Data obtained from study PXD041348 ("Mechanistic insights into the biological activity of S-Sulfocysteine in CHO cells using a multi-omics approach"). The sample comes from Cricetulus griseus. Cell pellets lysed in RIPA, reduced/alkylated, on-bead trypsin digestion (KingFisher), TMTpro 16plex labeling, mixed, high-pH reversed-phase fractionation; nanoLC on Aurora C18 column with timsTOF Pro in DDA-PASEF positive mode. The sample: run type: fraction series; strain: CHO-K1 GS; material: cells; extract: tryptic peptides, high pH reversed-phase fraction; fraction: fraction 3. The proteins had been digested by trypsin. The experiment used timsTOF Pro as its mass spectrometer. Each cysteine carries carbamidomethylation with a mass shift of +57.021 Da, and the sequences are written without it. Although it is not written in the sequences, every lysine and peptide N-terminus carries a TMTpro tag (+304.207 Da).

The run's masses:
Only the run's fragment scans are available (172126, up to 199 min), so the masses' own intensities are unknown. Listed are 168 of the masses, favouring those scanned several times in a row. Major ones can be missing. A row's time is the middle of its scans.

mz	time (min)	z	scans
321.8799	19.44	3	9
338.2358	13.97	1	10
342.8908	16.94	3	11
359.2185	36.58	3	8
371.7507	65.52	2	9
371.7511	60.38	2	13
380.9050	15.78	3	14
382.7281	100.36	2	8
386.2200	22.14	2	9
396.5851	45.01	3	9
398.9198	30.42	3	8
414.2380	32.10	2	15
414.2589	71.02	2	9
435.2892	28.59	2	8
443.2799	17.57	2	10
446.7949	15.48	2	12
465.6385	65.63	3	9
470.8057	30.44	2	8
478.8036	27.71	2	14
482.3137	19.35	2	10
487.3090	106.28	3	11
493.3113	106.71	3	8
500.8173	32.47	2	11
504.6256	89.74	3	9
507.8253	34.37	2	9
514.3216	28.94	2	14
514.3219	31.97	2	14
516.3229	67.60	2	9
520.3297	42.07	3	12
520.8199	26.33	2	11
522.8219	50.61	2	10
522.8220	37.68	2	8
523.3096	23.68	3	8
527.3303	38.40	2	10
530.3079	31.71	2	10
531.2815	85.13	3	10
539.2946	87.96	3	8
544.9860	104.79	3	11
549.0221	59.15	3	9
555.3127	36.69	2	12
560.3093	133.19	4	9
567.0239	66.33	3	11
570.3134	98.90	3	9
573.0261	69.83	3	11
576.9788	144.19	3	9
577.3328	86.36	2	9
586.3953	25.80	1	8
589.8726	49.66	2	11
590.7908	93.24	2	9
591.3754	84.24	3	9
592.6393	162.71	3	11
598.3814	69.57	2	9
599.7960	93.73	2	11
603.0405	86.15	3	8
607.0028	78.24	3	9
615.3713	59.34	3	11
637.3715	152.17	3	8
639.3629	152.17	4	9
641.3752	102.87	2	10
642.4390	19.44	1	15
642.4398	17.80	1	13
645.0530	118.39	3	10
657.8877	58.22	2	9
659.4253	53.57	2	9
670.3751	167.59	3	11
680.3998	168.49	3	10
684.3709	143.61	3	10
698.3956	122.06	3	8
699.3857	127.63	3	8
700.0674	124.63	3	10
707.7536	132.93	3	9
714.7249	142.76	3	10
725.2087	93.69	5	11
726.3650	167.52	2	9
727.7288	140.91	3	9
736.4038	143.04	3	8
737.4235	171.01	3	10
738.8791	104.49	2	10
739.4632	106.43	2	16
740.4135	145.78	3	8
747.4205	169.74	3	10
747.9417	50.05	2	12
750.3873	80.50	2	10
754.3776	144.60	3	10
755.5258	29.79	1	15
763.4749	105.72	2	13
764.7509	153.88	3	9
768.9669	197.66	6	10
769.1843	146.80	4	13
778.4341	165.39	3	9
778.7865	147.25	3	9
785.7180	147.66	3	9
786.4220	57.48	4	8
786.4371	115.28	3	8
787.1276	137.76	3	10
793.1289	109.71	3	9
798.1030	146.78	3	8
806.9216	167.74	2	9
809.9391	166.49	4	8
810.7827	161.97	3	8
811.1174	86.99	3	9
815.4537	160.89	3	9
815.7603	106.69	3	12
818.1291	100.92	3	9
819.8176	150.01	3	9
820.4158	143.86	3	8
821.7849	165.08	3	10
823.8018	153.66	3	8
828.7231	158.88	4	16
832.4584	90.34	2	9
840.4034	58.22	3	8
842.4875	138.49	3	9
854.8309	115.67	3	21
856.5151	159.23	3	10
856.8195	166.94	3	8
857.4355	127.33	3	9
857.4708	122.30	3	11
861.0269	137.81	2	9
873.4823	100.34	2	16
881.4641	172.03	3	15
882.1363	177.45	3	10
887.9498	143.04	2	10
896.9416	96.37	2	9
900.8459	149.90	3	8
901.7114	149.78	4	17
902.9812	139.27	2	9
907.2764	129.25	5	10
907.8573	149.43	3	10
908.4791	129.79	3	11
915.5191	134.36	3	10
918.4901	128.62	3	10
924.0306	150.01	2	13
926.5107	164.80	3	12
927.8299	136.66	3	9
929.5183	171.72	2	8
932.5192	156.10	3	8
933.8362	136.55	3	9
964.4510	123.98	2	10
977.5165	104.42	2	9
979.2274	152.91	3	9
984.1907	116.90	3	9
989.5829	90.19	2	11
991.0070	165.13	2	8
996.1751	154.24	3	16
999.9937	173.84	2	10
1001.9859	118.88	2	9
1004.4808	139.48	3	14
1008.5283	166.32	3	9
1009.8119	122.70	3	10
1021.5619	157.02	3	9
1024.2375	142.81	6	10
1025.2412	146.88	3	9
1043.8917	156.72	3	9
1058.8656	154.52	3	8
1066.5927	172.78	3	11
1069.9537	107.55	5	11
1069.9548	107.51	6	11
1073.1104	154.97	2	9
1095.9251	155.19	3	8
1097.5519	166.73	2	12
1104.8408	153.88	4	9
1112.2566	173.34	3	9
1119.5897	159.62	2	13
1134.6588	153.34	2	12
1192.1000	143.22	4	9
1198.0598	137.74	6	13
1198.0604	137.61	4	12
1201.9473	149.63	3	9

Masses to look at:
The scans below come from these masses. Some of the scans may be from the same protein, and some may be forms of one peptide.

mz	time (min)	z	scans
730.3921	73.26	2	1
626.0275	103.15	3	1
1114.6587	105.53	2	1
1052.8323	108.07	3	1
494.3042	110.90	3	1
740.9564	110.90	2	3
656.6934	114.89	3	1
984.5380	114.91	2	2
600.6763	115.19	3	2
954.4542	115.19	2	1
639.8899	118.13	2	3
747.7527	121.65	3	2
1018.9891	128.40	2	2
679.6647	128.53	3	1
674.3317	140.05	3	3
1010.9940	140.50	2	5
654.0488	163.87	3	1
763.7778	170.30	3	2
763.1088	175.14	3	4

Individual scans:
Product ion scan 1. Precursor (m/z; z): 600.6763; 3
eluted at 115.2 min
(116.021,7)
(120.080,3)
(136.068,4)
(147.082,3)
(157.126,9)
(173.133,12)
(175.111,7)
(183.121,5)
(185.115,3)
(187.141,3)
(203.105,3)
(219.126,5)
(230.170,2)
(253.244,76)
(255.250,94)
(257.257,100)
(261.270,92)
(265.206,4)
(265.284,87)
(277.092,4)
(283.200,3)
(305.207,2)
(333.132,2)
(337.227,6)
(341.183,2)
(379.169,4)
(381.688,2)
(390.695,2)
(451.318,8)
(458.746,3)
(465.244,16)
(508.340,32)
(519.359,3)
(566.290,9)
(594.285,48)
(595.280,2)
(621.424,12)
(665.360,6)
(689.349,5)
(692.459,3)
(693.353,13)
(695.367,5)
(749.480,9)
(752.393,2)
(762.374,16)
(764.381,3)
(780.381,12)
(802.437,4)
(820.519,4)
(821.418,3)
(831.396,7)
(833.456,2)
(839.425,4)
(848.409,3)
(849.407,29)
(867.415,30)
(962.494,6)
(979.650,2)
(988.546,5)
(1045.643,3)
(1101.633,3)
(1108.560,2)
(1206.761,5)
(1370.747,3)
Ions assigned: {"b(2)": 594.29, "y(2)": 508.34, "b(5)": 867.42, "b(5)-H2O": 849.41, "b(4)-H2O": 762.37, "b(1)": 465.24, "b(3)": 693.35, "b(4)": 780.38, "y(3)": 621.42, "a(2)": 566.29, "y(5)": 749.48, "y(1)": 451.32, "a(3)": 665.36, "b(6)-H2O": 962.49, "a(5)": 839.43, "y(6)": 820.52, "y(4)": 692.46, "a(4)": 752.39, "b(8)": 1108.56}
Candidate sequences:
- CEVSSLAGALGK (99%)
From: Nucleolar protein 11 isoform X5 (Nol11, A0A9J7GB79)

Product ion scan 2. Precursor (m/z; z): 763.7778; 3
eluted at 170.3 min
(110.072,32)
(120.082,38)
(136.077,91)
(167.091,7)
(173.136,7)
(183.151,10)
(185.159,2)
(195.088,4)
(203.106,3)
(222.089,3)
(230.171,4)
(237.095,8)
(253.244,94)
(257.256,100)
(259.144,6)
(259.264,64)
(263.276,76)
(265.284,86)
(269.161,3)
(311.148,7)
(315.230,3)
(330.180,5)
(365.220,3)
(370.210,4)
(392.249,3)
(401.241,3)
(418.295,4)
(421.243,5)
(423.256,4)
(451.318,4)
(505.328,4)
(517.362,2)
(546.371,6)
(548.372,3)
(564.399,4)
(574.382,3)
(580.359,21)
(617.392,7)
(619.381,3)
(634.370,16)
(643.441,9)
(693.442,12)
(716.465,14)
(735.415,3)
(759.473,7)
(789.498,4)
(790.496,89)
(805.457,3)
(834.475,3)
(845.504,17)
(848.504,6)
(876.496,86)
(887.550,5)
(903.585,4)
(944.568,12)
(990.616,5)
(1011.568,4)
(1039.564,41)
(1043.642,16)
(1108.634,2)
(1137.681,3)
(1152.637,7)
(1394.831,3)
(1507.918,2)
Ions assigned: {"imm. Y": 136.08, "y(4)": 790.50, "b(5)": 876.50, "b(6)": 1039.56, "imm. F": 120.08, "y(2)": 580.36, "b(3)": 634.37, "y(3)": 693.44, "internal-PIK": 643.44, "b(7)": 1152.64, "a(5)": 848.50, "y(6)": 990.62, "a(6)": 1011.57, "b(2)": 505.33, "y(5)": 903.59, "b(1)": 392.25, "y(7)": 1137.68}
Candidate sequences:
- SLEEIYLFSLPIKE (99%)
From: Small ribosomal subunit protein uS5 (Rps2, G3HBP8)

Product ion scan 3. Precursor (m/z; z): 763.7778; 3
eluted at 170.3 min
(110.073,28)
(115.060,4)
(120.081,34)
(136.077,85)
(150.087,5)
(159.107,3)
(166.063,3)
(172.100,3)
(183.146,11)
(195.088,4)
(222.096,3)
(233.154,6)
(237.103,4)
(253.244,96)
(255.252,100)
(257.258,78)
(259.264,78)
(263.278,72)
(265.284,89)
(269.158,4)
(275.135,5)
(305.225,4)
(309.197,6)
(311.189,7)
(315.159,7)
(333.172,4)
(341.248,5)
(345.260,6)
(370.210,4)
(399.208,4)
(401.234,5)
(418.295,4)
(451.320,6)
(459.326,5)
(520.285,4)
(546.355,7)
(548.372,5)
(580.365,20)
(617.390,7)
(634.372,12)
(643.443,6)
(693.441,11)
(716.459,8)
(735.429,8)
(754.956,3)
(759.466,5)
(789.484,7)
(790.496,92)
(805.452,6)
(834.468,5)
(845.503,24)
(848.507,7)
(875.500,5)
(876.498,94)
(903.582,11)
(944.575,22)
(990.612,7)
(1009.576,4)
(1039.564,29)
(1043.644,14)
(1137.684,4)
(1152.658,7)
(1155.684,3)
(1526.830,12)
Same precursor as scan 2 and at about the same time. Recurring here: scan 2's b(6), b(7), y(2), y(3), y(4), y(5), y(6) and y(7).
Ions assigned: {"b(5)": 876.50, "y(4)": 790.50, "imm. Y": 136.08, "imm. F": 120.08, "b(6)": 1039.56, "y(2)": 580.37, "b(3)": 634.37, "y(5)": 903.58, "y(3)": 693.44, "a(5)": 848.51, "y(6)": 990.61, "b(7)": 1152.66, "internal-PIK": 643.44, "y(7)": 1137.68, "y(10)-H2O²⁺": 754.96}
Candidate sequences:
- SLEEIYLFSLPIKE (99%)
From: Small ribosomal subunit protein uS5 (Rps2, G3HBP8)

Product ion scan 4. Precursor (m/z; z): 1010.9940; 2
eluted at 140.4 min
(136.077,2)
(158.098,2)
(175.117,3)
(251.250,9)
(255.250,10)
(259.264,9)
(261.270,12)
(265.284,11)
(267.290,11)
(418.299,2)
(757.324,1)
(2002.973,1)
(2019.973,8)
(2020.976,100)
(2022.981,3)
Ions assigned: {"precursor": 2020.98, "y(1)": 175.12, "imm. Y": 136.08, "b(1)": 418.30, "y(6)": 757.32}
Candidate sequences:
- LLMMAGIDDCYTSAR (60%)
- none of these (40%)
From: Small ribosomal subunit protein uS5 (Rps2, G3HBP8), if the peptide is right

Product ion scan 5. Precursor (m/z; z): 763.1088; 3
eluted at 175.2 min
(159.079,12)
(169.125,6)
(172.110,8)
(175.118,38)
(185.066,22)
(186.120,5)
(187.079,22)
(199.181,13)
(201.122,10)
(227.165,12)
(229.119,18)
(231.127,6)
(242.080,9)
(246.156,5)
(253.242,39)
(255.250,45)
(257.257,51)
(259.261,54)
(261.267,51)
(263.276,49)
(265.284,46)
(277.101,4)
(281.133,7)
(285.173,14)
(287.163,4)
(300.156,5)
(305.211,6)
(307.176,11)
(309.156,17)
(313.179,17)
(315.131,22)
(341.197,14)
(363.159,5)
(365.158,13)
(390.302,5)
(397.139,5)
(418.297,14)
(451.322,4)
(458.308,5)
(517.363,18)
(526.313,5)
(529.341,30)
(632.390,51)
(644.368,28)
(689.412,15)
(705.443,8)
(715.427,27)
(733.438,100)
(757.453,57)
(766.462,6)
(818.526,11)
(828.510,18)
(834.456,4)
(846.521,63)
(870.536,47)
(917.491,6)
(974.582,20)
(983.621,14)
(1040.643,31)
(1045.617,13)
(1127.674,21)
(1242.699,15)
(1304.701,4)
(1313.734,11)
Ions assigned: {"b(4)": 733.44, "b(5)": 846.52, "y(7)": 757.45, "b(3)": 632.39, "y(8)": 870.54, "y(1)": 175.12, "y(10)": 1040.64, "y(5)": 529.34, "y(6)": 644.37, "b(4)-H2O": 715.43, "internal-QAD": 315.13, "y(11)": 1127.67, "b(6)": 974.58, "internal-LD": 229.12, "b(5)-H2O": 828.51, "b(2)": 517.36, "y(12)": 1242.70, "b(1)": 418.30, "y(9)": 983.62, "b(7)": 1045.62, "y(13)": 1313.73, "a(5)": 818.53, "internal-LD-CO": 201.12, "a(4)": 705.44, "cleaved tag": 305.21, "y(4)": 458.31, "internal-LDA": 300.16, "y(2)": 246.16, "a(1)": 390.30, "b(10)": 1304.70}
Candidate sequences:
- LVDTLQADSGLLLDALVAR (99%)
From: Nucleolar protein 3 isoform X1 (Nol3, A0A9J7FP73)

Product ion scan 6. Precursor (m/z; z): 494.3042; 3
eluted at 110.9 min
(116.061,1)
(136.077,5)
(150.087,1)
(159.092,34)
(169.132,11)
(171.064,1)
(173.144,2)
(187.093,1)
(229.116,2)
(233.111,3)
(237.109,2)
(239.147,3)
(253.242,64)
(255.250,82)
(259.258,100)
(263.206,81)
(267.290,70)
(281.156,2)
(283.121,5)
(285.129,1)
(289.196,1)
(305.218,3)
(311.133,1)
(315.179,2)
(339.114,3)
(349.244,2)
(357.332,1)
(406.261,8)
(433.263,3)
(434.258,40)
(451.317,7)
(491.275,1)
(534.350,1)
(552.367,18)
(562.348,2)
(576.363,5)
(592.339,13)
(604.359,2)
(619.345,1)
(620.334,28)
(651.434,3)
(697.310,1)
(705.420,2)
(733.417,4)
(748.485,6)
Ions assigned: {"b(1)": 434.26, "imm. W": 159.09, "b(2)": 620.33, "y(2)": 552.37, "a(2)": 592.34, "a(1)": 406.26, "y(1)": 451.32, "y(4)": 748.49, "b(3)": 733.42, "y(3)": 651.43, "a(3)": 705.42, "y(2)-H2O": 534.35}
Candidate sequences:
- EWIPVTK (99%)
From: Small ribosomal subunit protein uS5 (Rps2, G3HBP8)

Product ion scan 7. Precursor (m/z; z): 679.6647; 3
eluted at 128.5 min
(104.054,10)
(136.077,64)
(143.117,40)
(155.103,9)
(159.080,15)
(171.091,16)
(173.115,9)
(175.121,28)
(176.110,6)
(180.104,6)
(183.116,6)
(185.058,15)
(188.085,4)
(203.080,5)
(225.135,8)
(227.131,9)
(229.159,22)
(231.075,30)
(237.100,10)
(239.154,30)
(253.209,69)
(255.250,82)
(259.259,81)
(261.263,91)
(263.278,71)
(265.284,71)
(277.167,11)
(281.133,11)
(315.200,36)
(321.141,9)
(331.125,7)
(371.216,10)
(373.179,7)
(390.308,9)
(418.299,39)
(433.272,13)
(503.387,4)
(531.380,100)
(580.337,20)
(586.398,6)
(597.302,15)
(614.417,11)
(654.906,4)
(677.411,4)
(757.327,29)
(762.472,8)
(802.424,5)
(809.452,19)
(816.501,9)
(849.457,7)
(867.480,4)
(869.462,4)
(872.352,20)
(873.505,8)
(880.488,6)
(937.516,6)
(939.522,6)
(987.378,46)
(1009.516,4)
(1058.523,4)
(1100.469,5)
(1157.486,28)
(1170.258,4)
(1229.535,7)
Ions assigned: {"b(2)": 531.38, "imm. Y": 136.08, "y(8)": 987.38, "b(1)": 418.30, "y(6)": 757.33, "y(10)": 1157.49, "y(1)": 175.12, "y(7)": 872.35, "b(4)": 809.45, "y(5)": 597.30, "imm. M": 104.05, "a(1)": 390.31, "b(6)": 937.52, "b(5)": 880.49, "y(9)": 1100.47, "a(2)": 503.39}
Candidate sequences:
- LLMM[Oxidation]AGIDDCYTSAR (65%)
- LLM[Oxidation]MAGIDDCYTSAR (30%)
The doubt is over which residue is modified.
From: Small ribosomal subunit protein uS5 (Rps2, G3HBP8)

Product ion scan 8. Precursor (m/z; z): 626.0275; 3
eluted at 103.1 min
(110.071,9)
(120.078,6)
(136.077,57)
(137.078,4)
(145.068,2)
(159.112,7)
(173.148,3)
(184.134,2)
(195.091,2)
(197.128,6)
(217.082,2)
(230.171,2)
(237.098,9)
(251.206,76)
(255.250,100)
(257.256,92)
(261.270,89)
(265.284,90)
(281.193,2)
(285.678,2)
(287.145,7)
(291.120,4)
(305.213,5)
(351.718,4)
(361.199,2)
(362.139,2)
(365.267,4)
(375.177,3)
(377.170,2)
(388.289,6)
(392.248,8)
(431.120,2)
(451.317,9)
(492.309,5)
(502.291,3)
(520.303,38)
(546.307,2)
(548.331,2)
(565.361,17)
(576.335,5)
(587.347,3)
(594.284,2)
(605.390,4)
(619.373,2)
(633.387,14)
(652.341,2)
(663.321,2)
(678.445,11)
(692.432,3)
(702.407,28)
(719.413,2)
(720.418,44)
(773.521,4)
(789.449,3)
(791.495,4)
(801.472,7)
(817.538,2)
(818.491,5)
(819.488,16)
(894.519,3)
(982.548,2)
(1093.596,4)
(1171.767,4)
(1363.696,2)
Ions assigned: {"imm. Y": 136.08, "b(4)": 720.42, "b(2)": 520.30, "b(4)-H2O": 702.41, "y(2)": 565.36, "b(5)": 819.49, "b(3)": 633.39, "y(3)": 678.45, "y(1)": 451.32, "b(1)": 392.25, "b(5)-H2O": 801.47, "cleaved tag": 305.21, "a(2)": 492.31, "a(3)": 605.39, "a(5)": 791.50, "b(2)-H2O": 502.29, "y(5)": 894.52, "b(6)": 982.55, "y(2)-NH3": 548.33}
Candidate sequences:
- SQISVYSELNK (99%)
From: Nucleolar protein 11 isoform X5 (Nol11, A0A9J7GB79)

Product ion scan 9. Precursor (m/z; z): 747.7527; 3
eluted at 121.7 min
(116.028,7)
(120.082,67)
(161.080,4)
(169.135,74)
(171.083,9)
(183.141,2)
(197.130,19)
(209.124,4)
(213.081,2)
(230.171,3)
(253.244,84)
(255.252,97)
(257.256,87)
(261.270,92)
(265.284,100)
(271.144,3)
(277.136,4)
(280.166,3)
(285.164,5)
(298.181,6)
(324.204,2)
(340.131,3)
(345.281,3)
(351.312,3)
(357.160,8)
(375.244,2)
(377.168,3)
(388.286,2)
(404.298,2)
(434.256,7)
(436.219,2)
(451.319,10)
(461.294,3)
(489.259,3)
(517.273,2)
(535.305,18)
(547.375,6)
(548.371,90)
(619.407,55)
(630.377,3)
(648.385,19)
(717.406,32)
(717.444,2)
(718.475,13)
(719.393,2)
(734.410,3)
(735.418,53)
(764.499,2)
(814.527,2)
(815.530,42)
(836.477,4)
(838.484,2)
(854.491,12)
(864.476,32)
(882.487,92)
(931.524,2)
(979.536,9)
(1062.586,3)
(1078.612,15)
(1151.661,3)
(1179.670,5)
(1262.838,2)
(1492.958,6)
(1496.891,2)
Ions assigned: {"b(5)": 882.49, "y(2)": 548.37, "internal-PV-CO": 169.14, "imm. F": 120.08, "y(3)": 619.41, "b(4)": 735.42, "y(5)": 815.53, "b(5)-H2O": 864.48, "b(4)-H2O": 717.41, "b(3)": 648.39, "internal-PV": 197.13, "b(2)": 535.31, "b(7)": 1078.61, "y(4)": 718.48, "a(5)": 854.49, "y(1)": 451.32, "b(6)": 979.54, "internal-CPV": 357.16, "b(1)": 434.26, "b(3)-H2O": 630.38, "y(7)": 1062.59}
Candidate sequences:
- ETISFPVTSCPVAPK (99%)
From: Nucleolar protein 11 isoform X5 (Nol11, A0A9J7GB79)

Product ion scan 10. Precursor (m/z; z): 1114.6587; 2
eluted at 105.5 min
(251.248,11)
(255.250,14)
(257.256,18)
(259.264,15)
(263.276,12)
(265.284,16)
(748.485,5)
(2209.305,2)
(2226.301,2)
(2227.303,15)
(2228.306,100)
Ions assigned: {"precursor": 2228.31, "y(4)": 748.49}
Candidate sequences:
- AEDKEWIPVTK (60%)
- none of these (40%)
From: Small ribosomal subunit protein uS5 (Rps2, G3HBP8), if the peptide is right

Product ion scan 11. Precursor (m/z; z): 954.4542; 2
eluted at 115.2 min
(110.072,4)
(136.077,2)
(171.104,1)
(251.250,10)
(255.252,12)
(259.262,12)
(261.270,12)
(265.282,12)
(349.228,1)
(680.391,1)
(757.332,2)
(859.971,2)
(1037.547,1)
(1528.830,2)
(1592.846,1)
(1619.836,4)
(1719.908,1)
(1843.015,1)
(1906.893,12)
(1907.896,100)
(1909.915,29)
Ions assigned: {"precursor": 1907.90, "y(6)": 757.33, "imm. Y": 136.08, "b(3)": 680.39}
Candidate sequences:
- LMMAGIDDCYTSAR (60%)
- none of these (40%)
From: Small ribosomal subunit protein uS5 (Rps2, G3HBP8), if the peptide is right

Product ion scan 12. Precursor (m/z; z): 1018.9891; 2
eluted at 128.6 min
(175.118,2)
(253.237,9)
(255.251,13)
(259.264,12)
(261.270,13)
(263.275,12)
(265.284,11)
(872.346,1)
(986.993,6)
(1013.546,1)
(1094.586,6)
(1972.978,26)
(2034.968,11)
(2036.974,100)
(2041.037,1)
Ions assigned: {"precursor": 2036.97, "precursor-CH4SO²⁺": 986.99, "y(1)": 175.12, "y(7)": 872.35}
Candidate sequences:
- LLM[Oxidation]MAGIDDCYTSAR (30%)
- LLMM[Oxidation]AGIDDCYTSAR (25%)
- none of these (45%)
The doubt is over which residue is modified.
From: Small ribosomal subunit protein uS5 (Rps2, G3HBP8), if the peptide is right

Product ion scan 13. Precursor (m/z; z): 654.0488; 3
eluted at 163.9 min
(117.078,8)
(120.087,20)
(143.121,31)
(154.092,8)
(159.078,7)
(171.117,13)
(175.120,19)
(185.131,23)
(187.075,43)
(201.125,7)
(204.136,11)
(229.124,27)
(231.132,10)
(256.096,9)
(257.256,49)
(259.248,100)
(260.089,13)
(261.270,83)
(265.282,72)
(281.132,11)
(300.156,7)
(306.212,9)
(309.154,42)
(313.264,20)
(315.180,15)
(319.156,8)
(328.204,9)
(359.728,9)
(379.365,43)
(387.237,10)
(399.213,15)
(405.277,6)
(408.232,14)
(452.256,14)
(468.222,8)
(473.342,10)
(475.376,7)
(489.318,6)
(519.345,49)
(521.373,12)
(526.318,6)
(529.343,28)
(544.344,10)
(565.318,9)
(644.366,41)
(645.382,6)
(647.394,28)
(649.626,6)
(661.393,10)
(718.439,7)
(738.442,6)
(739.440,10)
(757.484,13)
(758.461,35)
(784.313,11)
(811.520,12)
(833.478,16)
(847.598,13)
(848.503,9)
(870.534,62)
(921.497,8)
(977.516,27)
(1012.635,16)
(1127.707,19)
Compared with scan 5, this peptide measures about 327.18 Da lighter. The peaks in common include scan 5's y(1), y(5), y(6) and y(8). Shifted by that mass: that scan's b(5) to 519.35 (b(2) here), b(6) to 647.39 (b(3) here), b(7) to 718.44 (b(4) here), b(10) to 977.52 (b(7) here).
Ions assigned: {"y(8)": 870.53, "b(2)": 519.35, "y(6)": 644.37, "b(3)": 647.39, "y(5)": 529.34, "b(7)": 977.52, "y(1)": 175.12, "b(5)": 833.48, "y(7)-H2O": 739.44, "internal-LDA": 300.16, "b(4)": 718.44}
Candidate sequences:
- TLQADSGLLLDALVAR (99%)
From: Nucleolar protein 3 isoform X1 (Nol3, A0A9J7FP73)

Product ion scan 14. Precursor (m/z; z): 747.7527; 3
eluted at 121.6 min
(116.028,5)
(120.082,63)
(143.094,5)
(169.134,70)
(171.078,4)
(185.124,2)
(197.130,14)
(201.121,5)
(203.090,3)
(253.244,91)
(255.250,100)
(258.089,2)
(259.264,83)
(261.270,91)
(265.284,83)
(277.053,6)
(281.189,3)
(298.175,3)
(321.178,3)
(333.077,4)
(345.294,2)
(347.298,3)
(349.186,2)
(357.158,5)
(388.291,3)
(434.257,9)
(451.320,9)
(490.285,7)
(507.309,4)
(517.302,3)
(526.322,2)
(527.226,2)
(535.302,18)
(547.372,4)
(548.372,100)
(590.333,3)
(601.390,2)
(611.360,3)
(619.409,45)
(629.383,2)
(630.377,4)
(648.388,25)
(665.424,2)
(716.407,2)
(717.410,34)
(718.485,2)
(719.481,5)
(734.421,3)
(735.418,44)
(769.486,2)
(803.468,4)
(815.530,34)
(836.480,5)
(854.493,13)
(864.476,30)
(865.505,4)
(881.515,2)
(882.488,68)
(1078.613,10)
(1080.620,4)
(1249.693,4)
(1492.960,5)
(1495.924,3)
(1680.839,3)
Same precursor as scan 9 and at about the same time. Shared peaks include scan 9's b(3), b(4), b(5), b(7), y(1), y(2), y(3) and y(5).
Ions assigned: {"y(2)": 548.37, "internal-PV-CO": 169.13, "b(5)": 882.49, "imm. F": 120.08, "y(3)": 619.41, "b(4)": 735.42, "y(5)": 815.53, "b(4)-H2O": 717.41, "b(5)-H2O": 864.48, "b(3)": 648.39, "b(2)": 535.30, "internal-PV": 197.13, "a(5)": 854.49, "b(7)": 1078.61, "b(1)": 434.26, "y(1)": 451.32, "internal-CPV": 357.16, "internal-IS": 201.12, "b(3)-H2O": 630.38, "a(2)": 507.31, "internal-PVT": 298.18, "internal-CP": 258.09}
Candidate sequences:
- ETISFPVTSCPVAPK (99%)
From: Nucleolar protein 11 isoform X5 (Nol11, A0A9J7GB79)

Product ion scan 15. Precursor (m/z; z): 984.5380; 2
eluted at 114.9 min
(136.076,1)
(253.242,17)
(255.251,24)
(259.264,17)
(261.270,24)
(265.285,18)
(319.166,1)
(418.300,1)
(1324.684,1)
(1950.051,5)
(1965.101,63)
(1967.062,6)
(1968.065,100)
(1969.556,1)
Ions assigned: {"precursor": 1968.07, "b(1)": 418.30}
Candidate sequences:
- IWNNEDVNLDK (60%)
- none of these (40%)
From: Nucleolar protein 11 isoform X5 (Nol11, A0A9J7GB79), if the peptide is right

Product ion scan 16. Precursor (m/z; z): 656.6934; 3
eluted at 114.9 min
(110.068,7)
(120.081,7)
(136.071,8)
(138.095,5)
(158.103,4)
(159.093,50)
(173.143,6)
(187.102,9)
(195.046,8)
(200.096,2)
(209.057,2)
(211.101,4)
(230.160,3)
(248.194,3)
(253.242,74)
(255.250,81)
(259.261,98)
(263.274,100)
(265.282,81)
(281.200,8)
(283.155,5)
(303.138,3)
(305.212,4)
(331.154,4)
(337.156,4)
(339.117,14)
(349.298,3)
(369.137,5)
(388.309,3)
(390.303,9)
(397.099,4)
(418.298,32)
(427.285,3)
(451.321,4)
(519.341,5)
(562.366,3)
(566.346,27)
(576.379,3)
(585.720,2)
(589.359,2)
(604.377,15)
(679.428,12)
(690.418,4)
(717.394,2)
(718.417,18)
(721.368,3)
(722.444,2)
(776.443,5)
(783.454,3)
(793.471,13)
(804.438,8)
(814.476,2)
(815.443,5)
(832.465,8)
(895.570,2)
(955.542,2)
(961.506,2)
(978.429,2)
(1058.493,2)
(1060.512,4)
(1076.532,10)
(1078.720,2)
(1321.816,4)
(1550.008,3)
Ions assigned: {"imm. W": 159.09, "b(1)": 418.30, "y(2)": 566.35, "b(3)": 718.42, "b(2)": 604.38, "y(4)": 793.47, "y(3)": 679.43, "b(6)": 1076.53, "a(1)": 390.30, "b(4)": 832.47, "y(4)-NH3": 776.44, "b(4)-NH3": 815.44, "cleaved tag": 305.21, "y(1)": 451.32, "a(3)": 690.42, "a(2)": 576.38, "b(5)": 961.51}
Candidate sequences:
- IWNNEDVNLDK (99%)
From: Nucleolar protein 11 isoform X5 (Nol11, A0A9J7GB79)

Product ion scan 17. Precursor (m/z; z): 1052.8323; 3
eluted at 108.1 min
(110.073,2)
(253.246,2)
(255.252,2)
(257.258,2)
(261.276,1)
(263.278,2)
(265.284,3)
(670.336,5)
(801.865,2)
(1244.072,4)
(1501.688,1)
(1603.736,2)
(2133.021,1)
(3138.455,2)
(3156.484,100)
Ions assigned: {"precursor": 3156.48, "b(3)": 670.34, "y(23)²⁺": 1244.07, "imm. H": 110.07, "b(11)²⁺": 801.87, "b(10)": 1501.69, "y(20)": 2133.02}
Candidate sequences:
- SYDPPCPGHWTPEVPSSGTTCPGLPR (60%)
- none of these (40%)
From: Nucleolar protein 3 isoform X1 (Nol3, A0A9J7FP73), if the peptide is right

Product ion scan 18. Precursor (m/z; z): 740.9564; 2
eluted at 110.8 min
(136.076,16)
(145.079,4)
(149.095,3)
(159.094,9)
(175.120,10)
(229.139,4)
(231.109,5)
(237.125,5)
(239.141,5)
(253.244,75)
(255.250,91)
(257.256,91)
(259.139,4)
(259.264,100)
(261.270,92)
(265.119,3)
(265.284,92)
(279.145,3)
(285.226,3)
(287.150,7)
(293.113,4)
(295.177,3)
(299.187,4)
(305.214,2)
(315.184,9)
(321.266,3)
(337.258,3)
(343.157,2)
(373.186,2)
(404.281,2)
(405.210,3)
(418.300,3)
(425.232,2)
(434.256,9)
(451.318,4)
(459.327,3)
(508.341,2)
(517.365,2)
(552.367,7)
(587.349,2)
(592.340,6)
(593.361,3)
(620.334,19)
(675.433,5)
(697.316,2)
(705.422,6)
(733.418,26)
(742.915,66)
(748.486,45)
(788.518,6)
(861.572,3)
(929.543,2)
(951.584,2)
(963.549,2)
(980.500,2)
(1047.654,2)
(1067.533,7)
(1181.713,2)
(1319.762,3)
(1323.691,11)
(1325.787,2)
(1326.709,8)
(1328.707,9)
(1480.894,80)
The same neutral mass as scan 6, at another charge and at about the same time. The peaks in common include that scan's b(1), b(2), b(3), y(1), y(2) and y(4).
Ions assigned: {"precursor": 1480.89, "y(4)": 748.49, "b(3)": 733.42, "b(2)": 620.33, "imm. W": 159.09, "b(1)": 434.26, "y(2)": 552.37, "a(3)": 705.42, "a(2)": 592.34, "y(1)": 451.32, "y(5)": 861.57, "cleaved tag": 305.21, "b(5)": 929.54, "y(6)": 1047.65}
Candidate sequences:
- EWIPVTK (90%)
From: Small ribosomal subunit protein uS5 (Rps2, G3HBP8)

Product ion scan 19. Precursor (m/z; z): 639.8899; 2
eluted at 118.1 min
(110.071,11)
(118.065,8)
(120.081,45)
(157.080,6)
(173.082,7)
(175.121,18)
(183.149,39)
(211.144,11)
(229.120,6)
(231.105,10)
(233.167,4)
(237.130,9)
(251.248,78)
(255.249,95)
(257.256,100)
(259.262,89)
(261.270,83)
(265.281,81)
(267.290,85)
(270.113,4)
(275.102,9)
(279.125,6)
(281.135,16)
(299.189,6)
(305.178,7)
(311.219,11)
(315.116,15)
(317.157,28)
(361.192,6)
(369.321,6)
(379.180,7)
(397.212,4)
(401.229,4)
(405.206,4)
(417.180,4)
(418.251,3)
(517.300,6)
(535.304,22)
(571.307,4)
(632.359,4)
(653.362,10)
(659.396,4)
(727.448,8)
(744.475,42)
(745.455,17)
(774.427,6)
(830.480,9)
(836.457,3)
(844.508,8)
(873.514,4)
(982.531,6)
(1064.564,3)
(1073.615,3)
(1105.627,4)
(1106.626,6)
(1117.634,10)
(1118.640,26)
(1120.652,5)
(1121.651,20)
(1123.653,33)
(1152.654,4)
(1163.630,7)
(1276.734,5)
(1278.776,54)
Ions assigned: {"precursor": 1278.78, "imm. F": 120.08, "y(6)": 744.48, "b(2)": 535.30, "y(1)": 175.12, "b(4)": 745.46, "b(5)": 844.51, "y(6)-NH3": 727.45, "b(2)-H2O": 517.30, "b(3)": 632.36, "y(7)": 873.51, "y(3)-NH3": 418.25}
Candidate sequences:
- TEPLVLFR (90%)
From: Nucleolar protein 11 isoform X5 (Nol11, A0A9J7GB79)

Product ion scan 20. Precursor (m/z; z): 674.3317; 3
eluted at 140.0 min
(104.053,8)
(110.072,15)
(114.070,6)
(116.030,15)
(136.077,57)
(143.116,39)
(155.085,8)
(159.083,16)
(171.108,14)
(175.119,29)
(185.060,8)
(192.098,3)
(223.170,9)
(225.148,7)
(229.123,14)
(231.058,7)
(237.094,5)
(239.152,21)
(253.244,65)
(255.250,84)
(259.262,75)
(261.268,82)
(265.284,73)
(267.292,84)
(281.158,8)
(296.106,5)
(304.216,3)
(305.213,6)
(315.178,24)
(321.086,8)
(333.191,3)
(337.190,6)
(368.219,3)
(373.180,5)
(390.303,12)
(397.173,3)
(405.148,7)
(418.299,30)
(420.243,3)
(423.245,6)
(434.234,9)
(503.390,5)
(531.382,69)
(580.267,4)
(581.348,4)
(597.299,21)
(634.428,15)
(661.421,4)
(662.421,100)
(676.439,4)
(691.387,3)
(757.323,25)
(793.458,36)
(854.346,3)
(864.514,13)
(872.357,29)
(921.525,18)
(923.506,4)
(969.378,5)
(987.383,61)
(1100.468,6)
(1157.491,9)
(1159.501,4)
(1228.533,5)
Ions assigned: {"b(3)": 662.42, "b(2)": 531.38, "y(8)": 987.38, "imm. Y": 136.08, "b(4)": 793.46, "b(1)": 418.30, "y(7)": 872.36, "y(1)": 175.12, "y(6)": 757.32, "y(3)-H2O": 315.18, "y(5)": 597.30, "b(6)": 921.53, "a(3)": 634.43, "a(1)": 390.30, "y(4)": 434.23, "y(10)": 1157.49, "imm. M": 104.05, "y(9)": 1100.47, "cleaved tag": 305.21, "y(8)-H2O": 969.38, "a(2)": 503.39, "y(11)": 1228.53, "y(5)-NH3": 580.27, "y(7)-H2O": 854.35, "y(3)": 333.19}
Candidate sequences:
- LLMMAGIDDCYTSAR (99%)
From: Small ribosomal subunit protein uS5 (Rps2, G3HBP8)

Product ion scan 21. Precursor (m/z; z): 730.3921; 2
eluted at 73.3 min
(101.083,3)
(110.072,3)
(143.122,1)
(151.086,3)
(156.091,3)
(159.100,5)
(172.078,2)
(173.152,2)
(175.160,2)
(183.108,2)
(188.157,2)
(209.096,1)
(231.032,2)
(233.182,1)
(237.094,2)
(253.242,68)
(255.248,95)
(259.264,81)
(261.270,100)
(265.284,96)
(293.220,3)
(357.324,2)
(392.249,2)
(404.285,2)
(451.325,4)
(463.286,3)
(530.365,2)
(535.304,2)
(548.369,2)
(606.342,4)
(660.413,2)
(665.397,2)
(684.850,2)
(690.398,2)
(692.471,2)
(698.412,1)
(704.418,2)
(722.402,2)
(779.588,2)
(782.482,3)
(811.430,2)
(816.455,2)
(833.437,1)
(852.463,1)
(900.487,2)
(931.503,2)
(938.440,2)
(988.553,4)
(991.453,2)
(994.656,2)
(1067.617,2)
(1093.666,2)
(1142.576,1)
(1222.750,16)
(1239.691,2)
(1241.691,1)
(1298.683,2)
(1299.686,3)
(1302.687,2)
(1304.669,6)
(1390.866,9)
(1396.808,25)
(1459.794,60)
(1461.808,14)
Ions assigned: {"precursor": 1459.79, "y(1)": 451.33, "b(2)": 463.29, "b(1)": 392.25, "y(4)": 811.43, "b(5)": 938.44}
Candidate sequences:
- SAWCEAK (60%)
- none of these (40%)
From: Neuroblastoma suppressor of tumorigenicity 1 (Nbl1, G3HU31), if the peptide is right

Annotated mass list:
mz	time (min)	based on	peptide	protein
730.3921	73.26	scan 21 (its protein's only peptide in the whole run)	SAWCEAK (uncertain)	Nbl1, if the peptide is right (rests on one peptide)
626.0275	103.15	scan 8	SQISVYSELNK	Nol11
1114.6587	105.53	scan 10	AEDKEWIPVTK (uncertain)	Rps2, if the peptide is right
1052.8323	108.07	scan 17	SYDPPCPGHWTPEVPSSGTTCPGLPR (uncertain)	Nol3, if the peptide is right
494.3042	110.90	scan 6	EWIPVTK	Rps2
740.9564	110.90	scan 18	EWIPVTK	Rps2
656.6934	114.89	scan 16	IWNNEDVNLDK	Nol11
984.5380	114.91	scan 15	IWNNEDVNLDK (uncertain)	Nol11, if the peptide is right
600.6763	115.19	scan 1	CEVSSLAGALGK	Nol11
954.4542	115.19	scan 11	LMMAGIDDCYTSAR (uncertain)	Rps2, if the peptide is right
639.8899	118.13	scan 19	TEPLVLFR	Nol11
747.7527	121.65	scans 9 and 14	ETISFPVTSCPVAPK	Nol11
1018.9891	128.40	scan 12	LLM[Oxidation]MAGIDDCYTSAR (only a guess)	Rps2, if the peptide is right
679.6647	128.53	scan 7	LLMM[Oxidation]AGIDDCYTSAR (site uncertain)	Rps2
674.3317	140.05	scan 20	LLMMAGIDDCYTSAR	Rps2
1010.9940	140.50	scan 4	LLMMAGIDDCYTSAR (uncertain)	Rps2, if the peptide is right
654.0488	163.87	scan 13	TLQADSGLLLDALVAR	Nol3
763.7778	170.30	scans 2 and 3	SLEEIYLFSLPIKE	Rps2
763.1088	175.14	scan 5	LVDTLQADSGLLLDALVAR	Nol3

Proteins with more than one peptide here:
- Scans 1, 8, 9, 14, 16 and 19: 5 peptides of Nucleolar protein 11 isoform X5 (Nol11, A0A9J7GB79). These scans cover residues 98-108, 127-134, 342-353, 582-596 and 693-703 of its 732 residues. Scan 15 may belong here too.
- Scans 2, 3, 6, 7, 18 and 20: 3 peptides of Small ribosomal subunit protein uS5 (Rps2, G3HBP8). These scans cover residues 59-65, 77-90 and 213-227 of its 293 residues. Scans 4, 10, 11 and 12 may belong here too.
- Scans 5 and 13: 2 peptides of Nucleolar protein 3 isoform X1 (Nol3, A0A9J7FP73). These scans cover residues 24-42 of its 233 residues. Scan 17 may belong here too.